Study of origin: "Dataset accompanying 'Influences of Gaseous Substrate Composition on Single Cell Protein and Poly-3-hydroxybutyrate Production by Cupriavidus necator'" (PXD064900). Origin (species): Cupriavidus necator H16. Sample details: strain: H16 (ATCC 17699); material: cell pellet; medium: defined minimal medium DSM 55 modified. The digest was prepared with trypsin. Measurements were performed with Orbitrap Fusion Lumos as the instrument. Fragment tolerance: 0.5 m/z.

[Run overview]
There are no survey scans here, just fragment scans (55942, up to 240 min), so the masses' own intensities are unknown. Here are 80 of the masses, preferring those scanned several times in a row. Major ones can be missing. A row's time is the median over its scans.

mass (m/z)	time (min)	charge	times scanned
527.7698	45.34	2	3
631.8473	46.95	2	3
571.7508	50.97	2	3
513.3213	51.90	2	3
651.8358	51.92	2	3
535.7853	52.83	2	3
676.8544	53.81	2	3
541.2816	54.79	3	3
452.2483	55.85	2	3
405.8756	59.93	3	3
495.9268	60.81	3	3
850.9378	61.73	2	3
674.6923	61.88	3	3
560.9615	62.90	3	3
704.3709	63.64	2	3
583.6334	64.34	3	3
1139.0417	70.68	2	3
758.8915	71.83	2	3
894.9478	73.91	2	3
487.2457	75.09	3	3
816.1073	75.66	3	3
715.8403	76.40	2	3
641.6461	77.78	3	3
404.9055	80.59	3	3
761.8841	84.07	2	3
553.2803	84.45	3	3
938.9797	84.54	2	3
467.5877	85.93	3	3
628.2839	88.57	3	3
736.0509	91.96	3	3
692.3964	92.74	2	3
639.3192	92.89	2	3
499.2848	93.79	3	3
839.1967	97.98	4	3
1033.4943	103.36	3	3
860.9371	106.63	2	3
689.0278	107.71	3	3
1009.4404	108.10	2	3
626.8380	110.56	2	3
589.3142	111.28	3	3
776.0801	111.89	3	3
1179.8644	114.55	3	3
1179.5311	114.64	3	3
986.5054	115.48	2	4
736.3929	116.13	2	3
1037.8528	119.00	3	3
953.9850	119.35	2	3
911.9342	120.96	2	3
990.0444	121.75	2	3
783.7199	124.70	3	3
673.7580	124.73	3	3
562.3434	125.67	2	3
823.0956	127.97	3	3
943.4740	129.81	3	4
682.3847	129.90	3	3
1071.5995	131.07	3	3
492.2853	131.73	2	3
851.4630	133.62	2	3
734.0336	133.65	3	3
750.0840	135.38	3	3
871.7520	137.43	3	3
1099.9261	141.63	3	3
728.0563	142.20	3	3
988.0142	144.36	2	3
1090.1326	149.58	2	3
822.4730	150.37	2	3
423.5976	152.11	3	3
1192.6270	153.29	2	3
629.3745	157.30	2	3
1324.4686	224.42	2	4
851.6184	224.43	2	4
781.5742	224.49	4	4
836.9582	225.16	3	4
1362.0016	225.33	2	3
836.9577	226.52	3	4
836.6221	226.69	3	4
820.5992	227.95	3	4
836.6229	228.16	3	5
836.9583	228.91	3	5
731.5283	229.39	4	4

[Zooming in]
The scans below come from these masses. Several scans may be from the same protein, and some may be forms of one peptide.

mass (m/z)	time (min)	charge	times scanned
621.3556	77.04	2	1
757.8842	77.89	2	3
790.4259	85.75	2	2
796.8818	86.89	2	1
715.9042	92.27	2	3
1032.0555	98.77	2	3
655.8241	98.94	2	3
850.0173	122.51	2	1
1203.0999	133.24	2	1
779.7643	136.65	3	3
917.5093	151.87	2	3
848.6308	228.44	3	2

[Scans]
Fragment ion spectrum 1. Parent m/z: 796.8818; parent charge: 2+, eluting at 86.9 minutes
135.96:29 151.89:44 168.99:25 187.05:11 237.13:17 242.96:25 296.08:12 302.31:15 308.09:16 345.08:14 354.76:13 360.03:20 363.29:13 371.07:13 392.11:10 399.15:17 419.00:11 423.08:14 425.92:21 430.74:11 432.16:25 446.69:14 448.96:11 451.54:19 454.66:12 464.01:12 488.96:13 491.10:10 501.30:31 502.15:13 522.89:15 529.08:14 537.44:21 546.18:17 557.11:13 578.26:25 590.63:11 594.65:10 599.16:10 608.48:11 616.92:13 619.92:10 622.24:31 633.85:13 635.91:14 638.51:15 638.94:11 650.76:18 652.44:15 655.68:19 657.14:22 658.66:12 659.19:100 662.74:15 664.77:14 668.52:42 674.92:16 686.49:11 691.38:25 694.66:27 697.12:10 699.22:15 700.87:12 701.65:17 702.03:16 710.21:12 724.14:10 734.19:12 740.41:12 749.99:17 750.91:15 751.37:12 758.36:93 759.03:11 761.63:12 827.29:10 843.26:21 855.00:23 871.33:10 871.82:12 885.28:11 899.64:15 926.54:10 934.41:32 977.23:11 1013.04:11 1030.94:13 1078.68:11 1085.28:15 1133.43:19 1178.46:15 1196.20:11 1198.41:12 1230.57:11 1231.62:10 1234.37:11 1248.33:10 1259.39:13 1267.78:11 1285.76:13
Best candidate: ASGEDDFLVGTPTAGR (probable)
From: Non-ribosomal peptide synthetase (nrpA, Q0K0K2)
Marked peaks: 501.30 y5 | 659.19 y7 +GT | 758.36 y8 +V | 871.33 y9 +L | 1133.43 y11 +DF | 345.08 b4 | 934.41 b9 | 557.11 b6-18 | 432.16 a5 | 502.15 y5 13C

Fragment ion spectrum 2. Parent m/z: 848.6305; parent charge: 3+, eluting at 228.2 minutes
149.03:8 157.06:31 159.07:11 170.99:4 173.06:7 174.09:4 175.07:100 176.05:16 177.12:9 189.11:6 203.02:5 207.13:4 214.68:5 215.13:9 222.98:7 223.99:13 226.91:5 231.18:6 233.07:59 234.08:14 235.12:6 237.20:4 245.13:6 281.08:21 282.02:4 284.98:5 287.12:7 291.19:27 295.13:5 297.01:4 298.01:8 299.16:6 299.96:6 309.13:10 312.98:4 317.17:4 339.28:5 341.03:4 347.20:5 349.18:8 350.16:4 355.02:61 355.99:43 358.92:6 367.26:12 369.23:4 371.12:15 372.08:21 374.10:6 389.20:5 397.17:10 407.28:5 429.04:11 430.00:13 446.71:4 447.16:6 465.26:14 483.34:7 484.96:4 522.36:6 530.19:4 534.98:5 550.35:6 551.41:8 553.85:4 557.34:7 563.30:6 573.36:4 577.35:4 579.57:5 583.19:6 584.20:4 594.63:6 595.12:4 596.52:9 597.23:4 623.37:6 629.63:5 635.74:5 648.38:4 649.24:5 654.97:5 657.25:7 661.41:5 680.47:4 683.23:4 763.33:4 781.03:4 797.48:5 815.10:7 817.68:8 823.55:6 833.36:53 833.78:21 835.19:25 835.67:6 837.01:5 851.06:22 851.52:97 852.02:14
Best candidate: none found

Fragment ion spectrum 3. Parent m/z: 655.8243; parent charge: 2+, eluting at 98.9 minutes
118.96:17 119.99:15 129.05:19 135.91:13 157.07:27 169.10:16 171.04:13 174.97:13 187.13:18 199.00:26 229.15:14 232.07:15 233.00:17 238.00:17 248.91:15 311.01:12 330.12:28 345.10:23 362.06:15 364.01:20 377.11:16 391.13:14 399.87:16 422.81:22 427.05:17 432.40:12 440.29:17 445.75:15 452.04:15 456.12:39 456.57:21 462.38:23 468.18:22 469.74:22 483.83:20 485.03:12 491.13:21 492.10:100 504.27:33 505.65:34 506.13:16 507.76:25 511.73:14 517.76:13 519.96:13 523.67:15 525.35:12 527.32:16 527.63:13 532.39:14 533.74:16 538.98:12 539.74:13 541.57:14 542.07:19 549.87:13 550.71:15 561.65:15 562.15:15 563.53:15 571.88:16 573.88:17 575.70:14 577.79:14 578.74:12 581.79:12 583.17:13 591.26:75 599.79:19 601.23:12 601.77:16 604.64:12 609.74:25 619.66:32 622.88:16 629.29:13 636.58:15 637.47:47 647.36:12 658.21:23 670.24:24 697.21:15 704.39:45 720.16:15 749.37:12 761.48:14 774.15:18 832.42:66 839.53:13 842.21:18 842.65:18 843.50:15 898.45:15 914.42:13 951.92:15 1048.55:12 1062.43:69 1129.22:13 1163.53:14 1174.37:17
Best candidate: M[+15.9949]TDDGAIVFLGR (secure)
From: Non-ribosomal peptide synthetase (nrpA, Q0K0K2)
Marked peaks: 174.97 y1 +R | 232.07 y2 +G | 345.10 y3 +L | 492.10 y4 +F | 591.26 y5 +V | 704.39 y6 +I | 832.42 y8 +GA | 1062.43 y10 +DD | 1163.53 y11 +T | 248.91 b2 +M[+15.9949]T | 364.01 b3 +D | 720.16 b7

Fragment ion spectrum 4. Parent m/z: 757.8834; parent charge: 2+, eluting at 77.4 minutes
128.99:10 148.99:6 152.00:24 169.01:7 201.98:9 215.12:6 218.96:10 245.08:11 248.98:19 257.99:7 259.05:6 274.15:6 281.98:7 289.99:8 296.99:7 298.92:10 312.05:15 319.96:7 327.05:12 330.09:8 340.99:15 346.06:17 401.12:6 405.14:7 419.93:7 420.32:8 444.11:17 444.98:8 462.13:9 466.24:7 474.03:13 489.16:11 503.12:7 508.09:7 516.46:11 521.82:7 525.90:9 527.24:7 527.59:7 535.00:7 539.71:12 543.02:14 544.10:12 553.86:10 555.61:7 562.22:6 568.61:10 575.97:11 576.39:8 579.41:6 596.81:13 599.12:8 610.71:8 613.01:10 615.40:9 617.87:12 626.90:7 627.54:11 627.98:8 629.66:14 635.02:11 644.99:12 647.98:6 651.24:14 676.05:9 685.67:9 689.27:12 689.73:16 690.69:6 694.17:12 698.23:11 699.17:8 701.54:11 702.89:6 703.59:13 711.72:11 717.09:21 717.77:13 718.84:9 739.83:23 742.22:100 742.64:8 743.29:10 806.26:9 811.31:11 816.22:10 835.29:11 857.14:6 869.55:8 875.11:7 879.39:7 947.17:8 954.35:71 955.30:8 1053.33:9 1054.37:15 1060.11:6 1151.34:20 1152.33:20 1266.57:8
Best candidate: TAAAFVPDPTGAPGSR (favoured)
From: Non-ribosomal peptide synthetase (nrpA, Q0K0K2), if the peptide is right
Marked peaks: 644.99 y7 | 742.22 y8 +P | 857.14 y9 +D | 954.35 y10 +P | 1053.33 y11 +V | 462.13 b5 | 245.08 y2-17 | 296.99 b4-18 | 444.11 b5-18 | 543.02 b6-18 | 955.30 y10 13C

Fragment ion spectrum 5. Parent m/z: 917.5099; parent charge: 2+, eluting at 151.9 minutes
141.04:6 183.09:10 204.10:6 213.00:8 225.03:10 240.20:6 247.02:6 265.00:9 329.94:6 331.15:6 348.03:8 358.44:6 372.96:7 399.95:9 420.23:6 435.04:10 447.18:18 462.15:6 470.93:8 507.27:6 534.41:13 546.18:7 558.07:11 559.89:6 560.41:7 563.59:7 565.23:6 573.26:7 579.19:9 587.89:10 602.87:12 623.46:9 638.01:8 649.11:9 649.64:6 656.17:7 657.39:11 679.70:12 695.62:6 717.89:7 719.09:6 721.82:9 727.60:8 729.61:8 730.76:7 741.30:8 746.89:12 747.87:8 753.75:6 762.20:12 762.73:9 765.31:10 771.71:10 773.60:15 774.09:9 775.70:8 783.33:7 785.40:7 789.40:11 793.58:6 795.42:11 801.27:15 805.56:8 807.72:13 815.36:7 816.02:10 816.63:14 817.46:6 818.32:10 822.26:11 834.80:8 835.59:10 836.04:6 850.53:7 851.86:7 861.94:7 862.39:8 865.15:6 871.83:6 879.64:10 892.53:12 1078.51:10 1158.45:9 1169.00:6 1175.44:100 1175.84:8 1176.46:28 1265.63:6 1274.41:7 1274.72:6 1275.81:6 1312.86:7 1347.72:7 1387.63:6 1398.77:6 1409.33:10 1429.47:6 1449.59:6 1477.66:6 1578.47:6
Best candidate: LVAYLVPADGFDLTALR (secure)
From: Non-ribosomal peptide synthetase (nrpA, Q0K0K2)
Marked peaks: 573.26 y5 | 835.59 y7 +FD | 892.53 y8 +G | 1078.51 y10 +AD | 1175.44 y11 +P | 1274.72 y12 +V | 638.01 y12^2 | 1387.63 y13 +L | 213.00 b2 +LV | 447.18 b4 +AY | 560.41 b5 +L | 818.32 y7-17 | 1158.45 y11-17 | 1275.81 y12 13C

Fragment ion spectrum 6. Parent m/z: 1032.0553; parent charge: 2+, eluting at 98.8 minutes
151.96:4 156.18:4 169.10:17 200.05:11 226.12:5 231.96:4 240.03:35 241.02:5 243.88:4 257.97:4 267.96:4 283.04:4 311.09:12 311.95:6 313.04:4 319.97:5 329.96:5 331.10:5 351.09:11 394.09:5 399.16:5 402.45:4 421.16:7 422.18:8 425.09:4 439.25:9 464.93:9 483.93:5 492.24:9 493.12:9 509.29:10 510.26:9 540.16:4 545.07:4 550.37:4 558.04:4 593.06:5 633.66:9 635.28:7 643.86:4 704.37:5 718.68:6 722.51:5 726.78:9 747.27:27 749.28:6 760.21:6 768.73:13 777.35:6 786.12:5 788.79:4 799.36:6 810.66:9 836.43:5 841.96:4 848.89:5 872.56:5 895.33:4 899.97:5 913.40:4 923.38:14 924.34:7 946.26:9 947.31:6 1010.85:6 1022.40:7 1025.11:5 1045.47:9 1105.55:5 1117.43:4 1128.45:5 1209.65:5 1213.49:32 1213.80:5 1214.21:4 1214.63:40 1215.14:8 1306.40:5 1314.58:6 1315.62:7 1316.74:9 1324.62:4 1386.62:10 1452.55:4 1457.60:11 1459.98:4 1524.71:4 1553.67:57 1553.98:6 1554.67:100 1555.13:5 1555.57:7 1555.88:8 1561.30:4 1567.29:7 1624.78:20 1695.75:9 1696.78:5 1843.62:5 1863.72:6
Best candidate: AQPAAAPAATPAVAQPFALSGR (secure)
From: Non-ribosomal peptide synthetase (nrpA, Q0K0K2)
Marked peaks: 231.96 y2 +GR | 747.27 y7 | 946.26 y9 +AQ | 1045.47 y10 +V | 1213.49 y12 +PA | 1314.58 y13 +T | 1553.67 y16 +PAA | 777.35 y16^2 | 1624.78 y17 +A | 1695.75 y18 +A | 200.05 b2 +AQ | 439.25 b5 +PAA | 749.28 b9 | 1117.43 b13 | 1316.74 b15 +AQ | 923.38 y20-18^2 | 351.09 b4-17 | 421.16 b5-18 | 422.18 b5-17 | 492.24 b6-18 | 1696.78 y18 13C

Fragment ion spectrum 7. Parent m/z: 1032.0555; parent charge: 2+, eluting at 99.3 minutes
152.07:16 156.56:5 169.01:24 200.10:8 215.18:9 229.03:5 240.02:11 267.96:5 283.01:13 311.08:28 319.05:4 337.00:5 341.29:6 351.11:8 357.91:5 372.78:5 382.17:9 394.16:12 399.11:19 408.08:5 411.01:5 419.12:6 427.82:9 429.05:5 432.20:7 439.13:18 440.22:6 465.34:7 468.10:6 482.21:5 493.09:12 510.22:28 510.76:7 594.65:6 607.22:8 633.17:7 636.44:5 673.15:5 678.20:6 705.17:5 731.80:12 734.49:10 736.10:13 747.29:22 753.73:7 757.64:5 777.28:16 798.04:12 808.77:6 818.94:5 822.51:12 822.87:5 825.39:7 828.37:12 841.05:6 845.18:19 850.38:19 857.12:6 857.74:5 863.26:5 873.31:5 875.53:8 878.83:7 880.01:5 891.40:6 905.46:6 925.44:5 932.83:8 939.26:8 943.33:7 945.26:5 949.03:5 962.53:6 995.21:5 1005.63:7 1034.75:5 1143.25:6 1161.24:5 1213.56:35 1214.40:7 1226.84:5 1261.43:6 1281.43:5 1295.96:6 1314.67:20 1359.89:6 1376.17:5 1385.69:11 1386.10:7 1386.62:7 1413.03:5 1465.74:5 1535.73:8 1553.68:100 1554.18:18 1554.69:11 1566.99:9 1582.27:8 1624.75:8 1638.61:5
The same precursor as scan 6. Recurring here: scan 6's b2, b5, y7, y12, y13, y16, y16^2 and y17.
Best candidate: AQPAAAPAATPAVAQPFALSGR (secure)
From: Non-ribosomal peptide synthetase (nrpA, Q0K0K2)
Marked peaks: 319.05 y3 +SGR | 432.20 y4 +L | 747.29 y7 +PFA | 1213.56 y12 | 1314.67 y13 +T | 1385.69 y14 +A | 1553.68 y16 +PA | 777.28 y16^2 | 1624.75 y17 +A | 200.10 b2 +AQ | 439.13 b5 +PAA | 510.22 b6 +A | 607.22 b7 +P | 678.20 b8 +A | 850.38 b10 +AT | 1535.73 y16-18 | 351.11 b4-17 | 493.09 b6-17 | 482.21 a6 | 822.51 a10 | 440.22 b5 13C | 1214.40 y12 13C

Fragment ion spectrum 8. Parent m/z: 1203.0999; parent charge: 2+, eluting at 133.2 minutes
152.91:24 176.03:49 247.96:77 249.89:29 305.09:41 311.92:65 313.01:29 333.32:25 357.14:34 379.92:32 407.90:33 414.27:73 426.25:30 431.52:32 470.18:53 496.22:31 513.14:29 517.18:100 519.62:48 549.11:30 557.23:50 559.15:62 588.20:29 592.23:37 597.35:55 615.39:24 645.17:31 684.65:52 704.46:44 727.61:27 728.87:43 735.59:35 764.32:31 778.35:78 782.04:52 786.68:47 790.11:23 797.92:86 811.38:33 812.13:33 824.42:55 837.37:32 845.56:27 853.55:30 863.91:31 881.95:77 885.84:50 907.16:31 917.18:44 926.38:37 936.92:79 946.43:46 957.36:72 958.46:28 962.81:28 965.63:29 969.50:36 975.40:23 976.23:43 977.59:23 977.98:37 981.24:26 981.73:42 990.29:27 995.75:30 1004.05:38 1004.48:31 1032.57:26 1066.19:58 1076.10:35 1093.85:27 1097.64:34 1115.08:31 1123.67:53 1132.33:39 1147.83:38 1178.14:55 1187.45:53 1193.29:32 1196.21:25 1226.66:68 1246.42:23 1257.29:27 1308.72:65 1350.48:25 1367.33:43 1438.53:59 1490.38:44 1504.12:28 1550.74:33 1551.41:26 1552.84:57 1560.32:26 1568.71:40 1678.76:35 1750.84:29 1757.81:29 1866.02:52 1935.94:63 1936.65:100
Best candidate: LAVDAADAQLSYGALDAGADALASR (favoured)
From: Non-ribosomal peptide synthetase (nrpA, Q0K0K2), if the peptide is right
Marked peaks: 333.32 y3 +ASR | 517.18 y5 +AL | 946.43 y10 | 1187.45 y13 +GAL | 1350.48 y14 +Y | 1550.74 y16 +LS | 1678.76 y17 +Q | 1935.94 y20 +ADA | 1004.05 y21^2 +A | 470.18 b5 | 837.37 b9-18 | 513.14 a6

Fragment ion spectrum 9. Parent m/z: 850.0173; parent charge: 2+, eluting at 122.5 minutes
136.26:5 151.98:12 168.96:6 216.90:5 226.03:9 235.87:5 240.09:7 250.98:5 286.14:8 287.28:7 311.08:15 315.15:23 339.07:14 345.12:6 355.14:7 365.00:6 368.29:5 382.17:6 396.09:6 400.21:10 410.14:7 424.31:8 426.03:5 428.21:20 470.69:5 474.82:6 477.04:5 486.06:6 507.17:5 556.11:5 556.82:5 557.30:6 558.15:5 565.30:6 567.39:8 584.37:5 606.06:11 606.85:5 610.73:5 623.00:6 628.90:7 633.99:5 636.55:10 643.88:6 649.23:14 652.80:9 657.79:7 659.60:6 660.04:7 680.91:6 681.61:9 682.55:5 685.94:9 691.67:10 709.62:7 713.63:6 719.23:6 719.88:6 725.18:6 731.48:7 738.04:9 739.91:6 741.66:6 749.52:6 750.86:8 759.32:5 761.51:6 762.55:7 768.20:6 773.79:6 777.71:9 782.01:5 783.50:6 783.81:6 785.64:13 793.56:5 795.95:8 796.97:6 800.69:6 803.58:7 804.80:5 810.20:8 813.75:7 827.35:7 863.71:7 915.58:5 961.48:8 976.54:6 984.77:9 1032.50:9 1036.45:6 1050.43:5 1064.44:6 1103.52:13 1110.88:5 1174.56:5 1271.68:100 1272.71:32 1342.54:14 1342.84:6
Best candidate: LATAAPAAAIPALVPVPR (secure)
From: Non-ribosomal peptide synthetase (nrpA, Q0K0K2)
Marked peaks: 567.39 y5 | 961.48 y9 | 1032.50 y10 +A | 1103.52 y11 +A | 1174.56 y12 +A | 1271.68 y13 +P | 636.55 y13^2 | 1342.54 y14 +A | 286.14 b3 +LAT | 428.21 b5 +AA | 738.04 b9 | 339.07 b4-18 | 410.14 b5-18 | 507.17 b6-18 | 649.23 b8-18 | 400.21 a5 | 1272.71 y13 13C

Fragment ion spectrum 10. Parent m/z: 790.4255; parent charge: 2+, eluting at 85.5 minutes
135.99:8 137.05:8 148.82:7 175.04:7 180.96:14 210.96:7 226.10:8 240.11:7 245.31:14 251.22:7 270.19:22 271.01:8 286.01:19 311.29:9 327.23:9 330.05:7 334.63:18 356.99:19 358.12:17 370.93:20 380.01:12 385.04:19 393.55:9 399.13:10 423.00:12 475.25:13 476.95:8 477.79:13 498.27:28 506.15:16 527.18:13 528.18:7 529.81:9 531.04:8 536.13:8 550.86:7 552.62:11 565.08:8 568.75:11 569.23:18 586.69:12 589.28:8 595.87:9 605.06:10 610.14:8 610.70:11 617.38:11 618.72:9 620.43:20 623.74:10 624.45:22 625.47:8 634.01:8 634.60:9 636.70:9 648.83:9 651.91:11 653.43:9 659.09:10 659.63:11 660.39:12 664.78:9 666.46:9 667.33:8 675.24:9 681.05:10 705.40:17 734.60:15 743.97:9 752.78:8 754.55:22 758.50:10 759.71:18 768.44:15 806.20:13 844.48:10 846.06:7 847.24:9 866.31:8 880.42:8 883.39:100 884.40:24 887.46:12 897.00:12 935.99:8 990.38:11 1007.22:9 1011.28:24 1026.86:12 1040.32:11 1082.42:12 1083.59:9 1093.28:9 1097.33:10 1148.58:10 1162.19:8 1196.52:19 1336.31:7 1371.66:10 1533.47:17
Best candidate: DAVVLAQPSPAGEGLR (secure)
From: Non-ribosomal peptide synthetase (nrpA, Q0K0K2)
Marked peaks: 175.04 y1 +R | 883.39 y9 | 1011.28 y10 +Q | 506.15 y10^2 | 1082.42 y11 +A | 286.01 b3 +DAV | 385.04 b4 +V | 498.27 b5 +L | 569.23 b6 +A | 270.19 y2-18 | 866.31 y9-17 | 884.40 y9 13C | 1083.59 y11 13C

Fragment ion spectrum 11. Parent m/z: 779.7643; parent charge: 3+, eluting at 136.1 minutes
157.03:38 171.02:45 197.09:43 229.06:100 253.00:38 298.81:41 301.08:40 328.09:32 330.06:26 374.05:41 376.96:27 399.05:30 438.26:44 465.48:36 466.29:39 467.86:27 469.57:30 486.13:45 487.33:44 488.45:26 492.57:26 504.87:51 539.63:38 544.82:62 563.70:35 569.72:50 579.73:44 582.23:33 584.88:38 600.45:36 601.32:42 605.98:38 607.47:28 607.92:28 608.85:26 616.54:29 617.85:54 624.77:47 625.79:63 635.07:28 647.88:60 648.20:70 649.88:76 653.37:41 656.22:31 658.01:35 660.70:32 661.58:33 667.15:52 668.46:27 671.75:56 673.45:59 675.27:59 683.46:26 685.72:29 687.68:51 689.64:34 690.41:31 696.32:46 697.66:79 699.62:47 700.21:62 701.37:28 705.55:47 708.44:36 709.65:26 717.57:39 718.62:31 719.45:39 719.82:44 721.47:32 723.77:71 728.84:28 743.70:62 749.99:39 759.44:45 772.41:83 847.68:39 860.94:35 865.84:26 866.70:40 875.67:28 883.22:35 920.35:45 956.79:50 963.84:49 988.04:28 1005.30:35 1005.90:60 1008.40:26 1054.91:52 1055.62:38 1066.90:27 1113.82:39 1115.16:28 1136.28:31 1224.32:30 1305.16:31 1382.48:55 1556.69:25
Best candidate: VEVVADDVVRDPSALTALLAQR (secure)
From: Non-ribosomal peptide synthetase (nrpA, Q0K0K2)
Marked peaks: 374.05 y3 +AQR | 600.45 y5 +LL | 772.41 y7 +TA | 956.79 y9 +AL | 1005.90 y19^2 | 229.06 b2 +VE | 648.20 b12^2

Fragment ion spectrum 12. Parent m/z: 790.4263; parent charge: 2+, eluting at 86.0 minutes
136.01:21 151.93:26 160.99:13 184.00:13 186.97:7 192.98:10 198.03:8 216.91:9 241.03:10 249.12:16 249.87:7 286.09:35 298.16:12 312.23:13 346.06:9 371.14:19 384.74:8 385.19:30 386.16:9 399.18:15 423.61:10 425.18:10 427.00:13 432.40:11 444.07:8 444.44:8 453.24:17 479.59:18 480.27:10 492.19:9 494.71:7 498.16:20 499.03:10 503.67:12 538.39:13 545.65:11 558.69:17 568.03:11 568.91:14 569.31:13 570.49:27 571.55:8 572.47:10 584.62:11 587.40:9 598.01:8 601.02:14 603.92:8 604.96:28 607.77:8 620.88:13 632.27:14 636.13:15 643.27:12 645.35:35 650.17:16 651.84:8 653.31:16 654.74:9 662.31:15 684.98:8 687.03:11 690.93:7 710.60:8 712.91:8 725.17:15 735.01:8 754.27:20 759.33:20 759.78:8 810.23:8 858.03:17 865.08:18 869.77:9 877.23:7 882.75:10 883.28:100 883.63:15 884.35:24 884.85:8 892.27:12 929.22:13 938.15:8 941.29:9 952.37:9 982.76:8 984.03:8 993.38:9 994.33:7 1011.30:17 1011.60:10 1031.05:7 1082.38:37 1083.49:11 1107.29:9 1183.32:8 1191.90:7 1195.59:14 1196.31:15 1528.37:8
Same precursor as scan 10. Recurring here: that scan's b3, b4, b5, b6, y9, y10 and y11.
Best candidate: DAVVLAQPSPAGEGLR (probable)
From: Non-ribosomal peptide synthetase (nrpA, Q0K0K2)
Marked peaks: 883.28 y9 | 1011.30 y10 +Q | 1082.38 y11 +A | 1195.59 y12 +L | 598.01 y12^2 | 186.97 b2 +DA | 286.09 b3 +V | 385.19 b4 +V | 498.16 b5 +L | 569.31 b6 +A | 993.38 y10-18 | 480.27 b5-18 | 386.16 b4 13C | 1083.49 y11 13C

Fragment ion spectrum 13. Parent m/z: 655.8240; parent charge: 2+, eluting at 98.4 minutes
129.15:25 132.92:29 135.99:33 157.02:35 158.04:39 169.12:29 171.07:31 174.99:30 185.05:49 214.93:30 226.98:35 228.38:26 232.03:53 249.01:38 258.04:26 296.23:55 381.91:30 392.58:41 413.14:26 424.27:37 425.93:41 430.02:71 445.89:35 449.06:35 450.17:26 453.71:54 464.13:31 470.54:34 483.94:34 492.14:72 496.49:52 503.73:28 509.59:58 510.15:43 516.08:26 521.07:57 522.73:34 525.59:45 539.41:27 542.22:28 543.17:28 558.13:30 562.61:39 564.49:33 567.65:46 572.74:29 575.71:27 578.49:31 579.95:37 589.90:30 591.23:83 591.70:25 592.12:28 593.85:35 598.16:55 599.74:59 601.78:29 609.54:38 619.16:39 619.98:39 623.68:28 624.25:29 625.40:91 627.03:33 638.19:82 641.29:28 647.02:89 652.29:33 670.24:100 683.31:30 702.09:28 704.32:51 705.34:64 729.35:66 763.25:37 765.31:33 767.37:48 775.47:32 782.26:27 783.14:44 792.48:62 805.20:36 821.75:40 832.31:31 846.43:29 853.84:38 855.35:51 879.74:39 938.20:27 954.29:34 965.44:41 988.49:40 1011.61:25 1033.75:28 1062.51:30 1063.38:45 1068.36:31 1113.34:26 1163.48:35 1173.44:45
Same precursor as scan 3. The peaks in common include that scan's y1, y2, y4, y5, y6, y8, y10 and y11.
Best candidate: M[+15.9949]TDDGAIVFLGR (probable)
From: Non-ribosomal peptide synthetase (nrpA, Q0K0K2)
Marked peaks: 174.99 y1 +R | 232.03 y2 +G | 492.14 y4 +FL | 591.23 y5 +V | 704.32 y6 +I | 775.47 y7 +A | 832.31 y8 +G | 1062.51 y10 +DD | 1163.48 y11 +T | 249.01 b2 +M[+15.9949]T | 157.02 y1-18 | 214.93 y2-17 | 702.09 b7-18 | 647.02 prec-18^2

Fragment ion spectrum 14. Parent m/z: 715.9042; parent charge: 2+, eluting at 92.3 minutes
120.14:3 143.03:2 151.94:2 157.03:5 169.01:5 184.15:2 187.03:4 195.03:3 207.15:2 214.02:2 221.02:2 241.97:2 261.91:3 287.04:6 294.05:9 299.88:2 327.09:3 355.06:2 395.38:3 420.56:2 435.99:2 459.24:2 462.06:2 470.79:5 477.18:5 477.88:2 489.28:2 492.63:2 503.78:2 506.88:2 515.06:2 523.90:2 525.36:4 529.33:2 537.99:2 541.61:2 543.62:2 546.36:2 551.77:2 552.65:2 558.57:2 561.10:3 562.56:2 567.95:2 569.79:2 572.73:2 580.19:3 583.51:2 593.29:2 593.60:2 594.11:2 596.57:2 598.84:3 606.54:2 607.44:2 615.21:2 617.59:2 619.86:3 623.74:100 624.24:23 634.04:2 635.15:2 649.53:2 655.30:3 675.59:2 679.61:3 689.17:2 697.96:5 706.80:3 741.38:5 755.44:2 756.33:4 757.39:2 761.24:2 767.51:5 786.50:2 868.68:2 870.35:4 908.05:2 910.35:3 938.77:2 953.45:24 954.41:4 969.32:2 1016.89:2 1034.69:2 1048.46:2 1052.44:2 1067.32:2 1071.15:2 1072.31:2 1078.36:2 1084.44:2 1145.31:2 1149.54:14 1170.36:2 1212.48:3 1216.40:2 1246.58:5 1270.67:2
Best candidate: ALPPVPDEVAAPVR (probable)
From: Non-ribosomal peptide synthetase (nrpA, Q0K0K2)
Marked peaks: 741.38 y7 | 953.45 y9 +PD | 477.18 y9^2 | 1052.44 y10 +V | 1149.54 y11 +P | 1246.58 y12 +P | 623.74 y12^2 | 954.41 y9 13C

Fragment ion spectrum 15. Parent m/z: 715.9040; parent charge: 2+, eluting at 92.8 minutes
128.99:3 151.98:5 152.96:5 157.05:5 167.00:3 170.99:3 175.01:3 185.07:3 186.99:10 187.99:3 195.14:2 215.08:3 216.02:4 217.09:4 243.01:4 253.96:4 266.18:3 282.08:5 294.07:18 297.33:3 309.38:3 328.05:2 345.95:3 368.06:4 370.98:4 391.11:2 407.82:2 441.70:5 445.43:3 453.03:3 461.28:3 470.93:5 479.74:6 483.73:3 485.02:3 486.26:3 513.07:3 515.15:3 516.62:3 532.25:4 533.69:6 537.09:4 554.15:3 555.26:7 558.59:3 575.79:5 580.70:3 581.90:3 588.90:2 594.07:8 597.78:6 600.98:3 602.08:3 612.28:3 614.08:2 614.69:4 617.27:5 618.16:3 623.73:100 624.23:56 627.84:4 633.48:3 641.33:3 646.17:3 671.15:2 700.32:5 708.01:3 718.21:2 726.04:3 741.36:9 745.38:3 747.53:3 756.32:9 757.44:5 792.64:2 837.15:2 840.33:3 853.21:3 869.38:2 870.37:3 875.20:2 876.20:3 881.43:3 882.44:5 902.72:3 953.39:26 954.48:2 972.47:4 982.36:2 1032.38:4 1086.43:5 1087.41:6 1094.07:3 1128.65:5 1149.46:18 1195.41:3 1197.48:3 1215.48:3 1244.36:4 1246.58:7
Same precursor as scan 14. Recurring here: scan 14's y7, y9, y11, y12 and y12^2.
Best candidate: ALPPVPDEVAAPVR (secure)
From: Non-ribosomal peptide synthetase (nrpA, Q0K0K2)
Marked peaks: 175.01 y1 +R | 612.28 y6 | 741.36 y7 +E | 953.39 y9 +PD | 1149.46 y11 +PV | 1246.58 y12 +P | 623.73 y12^2 | 185.07 b2 +AL | 282.08 b3 +P | 167.00 b2-18 | 954.48 y9 13C

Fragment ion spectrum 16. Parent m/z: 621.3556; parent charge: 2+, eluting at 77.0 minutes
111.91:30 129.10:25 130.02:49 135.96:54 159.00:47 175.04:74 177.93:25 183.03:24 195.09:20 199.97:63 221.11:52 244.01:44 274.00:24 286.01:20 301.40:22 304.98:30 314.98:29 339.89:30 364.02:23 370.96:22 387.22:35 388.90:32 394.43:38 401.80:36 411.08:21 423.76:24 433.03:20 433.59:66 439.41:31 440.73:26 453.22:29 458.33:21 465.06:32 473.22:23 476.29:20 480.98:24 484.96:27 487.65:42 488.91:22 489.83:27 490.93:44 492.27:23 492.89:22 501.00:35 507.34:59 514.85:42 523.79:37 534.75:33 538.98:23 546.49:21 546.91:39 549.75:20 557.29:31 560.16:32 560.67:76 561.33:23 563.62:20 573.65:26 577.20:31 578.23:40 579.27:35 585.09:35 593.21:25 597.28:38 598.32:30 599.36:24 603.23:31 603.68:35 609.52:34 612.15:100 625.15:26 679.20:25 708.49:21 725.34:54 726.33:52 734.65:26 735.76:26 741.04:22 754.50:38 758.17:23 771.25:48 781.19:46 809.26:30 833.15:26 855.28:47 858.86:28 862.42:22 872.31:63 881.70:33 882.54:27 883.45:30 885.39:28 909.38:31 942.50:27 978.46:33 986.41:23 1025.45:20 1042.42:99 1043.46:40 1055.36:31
Best candidate: AQGLM[+15.9949]QPILVR (secure)
From: Chromosome partitioning protein ParB (parB4, Q0K5L9)
Marked peaks: 175.04 y1 +R | 274.00 y2 +V | 387.22 y3 +L | 597.28 y5 +PI | 725.34 y6 +Q | 872.31 y7 +M[+15.9949] | 1042.42 y9 +GL | 199.97 b2 +AQ | 855.28 b8 | 1025.45 y9-17 | 183.03 b2-17 | 612.15 prec-18^2 | 1043.46 y9 13C

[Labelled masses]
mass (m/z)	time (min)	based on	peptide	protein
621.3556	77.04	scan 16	AQGLM[+15.9949]QPILVR	parB4
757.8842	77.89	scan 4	TAAAFVPDPTGAPGSR (uncertain)	nrpA, if the peptide is right
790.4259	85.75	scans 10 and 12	DAVVLAQPSPAGEGLR	nrpA
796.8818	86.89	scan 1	ASGEDDFLVGTPTAGR	nrpA
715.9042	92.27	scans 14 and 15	ALPPVPDEVAAPVR	nrpA
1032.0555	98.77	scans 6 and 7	AQPAAAPAATPAVAQPFALSGR	nrpA
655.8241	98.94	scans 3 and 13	M[+15.9949]TDDGAIVFLGR	nrpA
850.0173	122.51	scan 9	LATAAPAAAIPALVPVPR	nrpA
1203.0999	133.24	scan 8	LAVDAADAQLSYGALDAGADALASR (uncertain)	nrpA, if the peptide is right
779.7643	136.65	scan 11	VEVVADDVVRDPSALTALLAQR	nrpA
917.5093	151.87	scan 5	LVAYLVPADGFDLTALR	nrpA
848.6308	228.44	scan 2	unknown	-

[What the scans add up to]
- Scans 1, 3, 5, 6, 7, 9, 10, 11, 12, 13, 14 and 15: 8 peptides of Non-ribosomal peptide synthetase (nrpA, Q0K0K2). These scans cover residues 320-335, 891-902, 931-963, 997-1010, 1164-1185, 1869-1890 and 2242-2259 of its 3094 residues. Scans 4 and 8 may belong here too.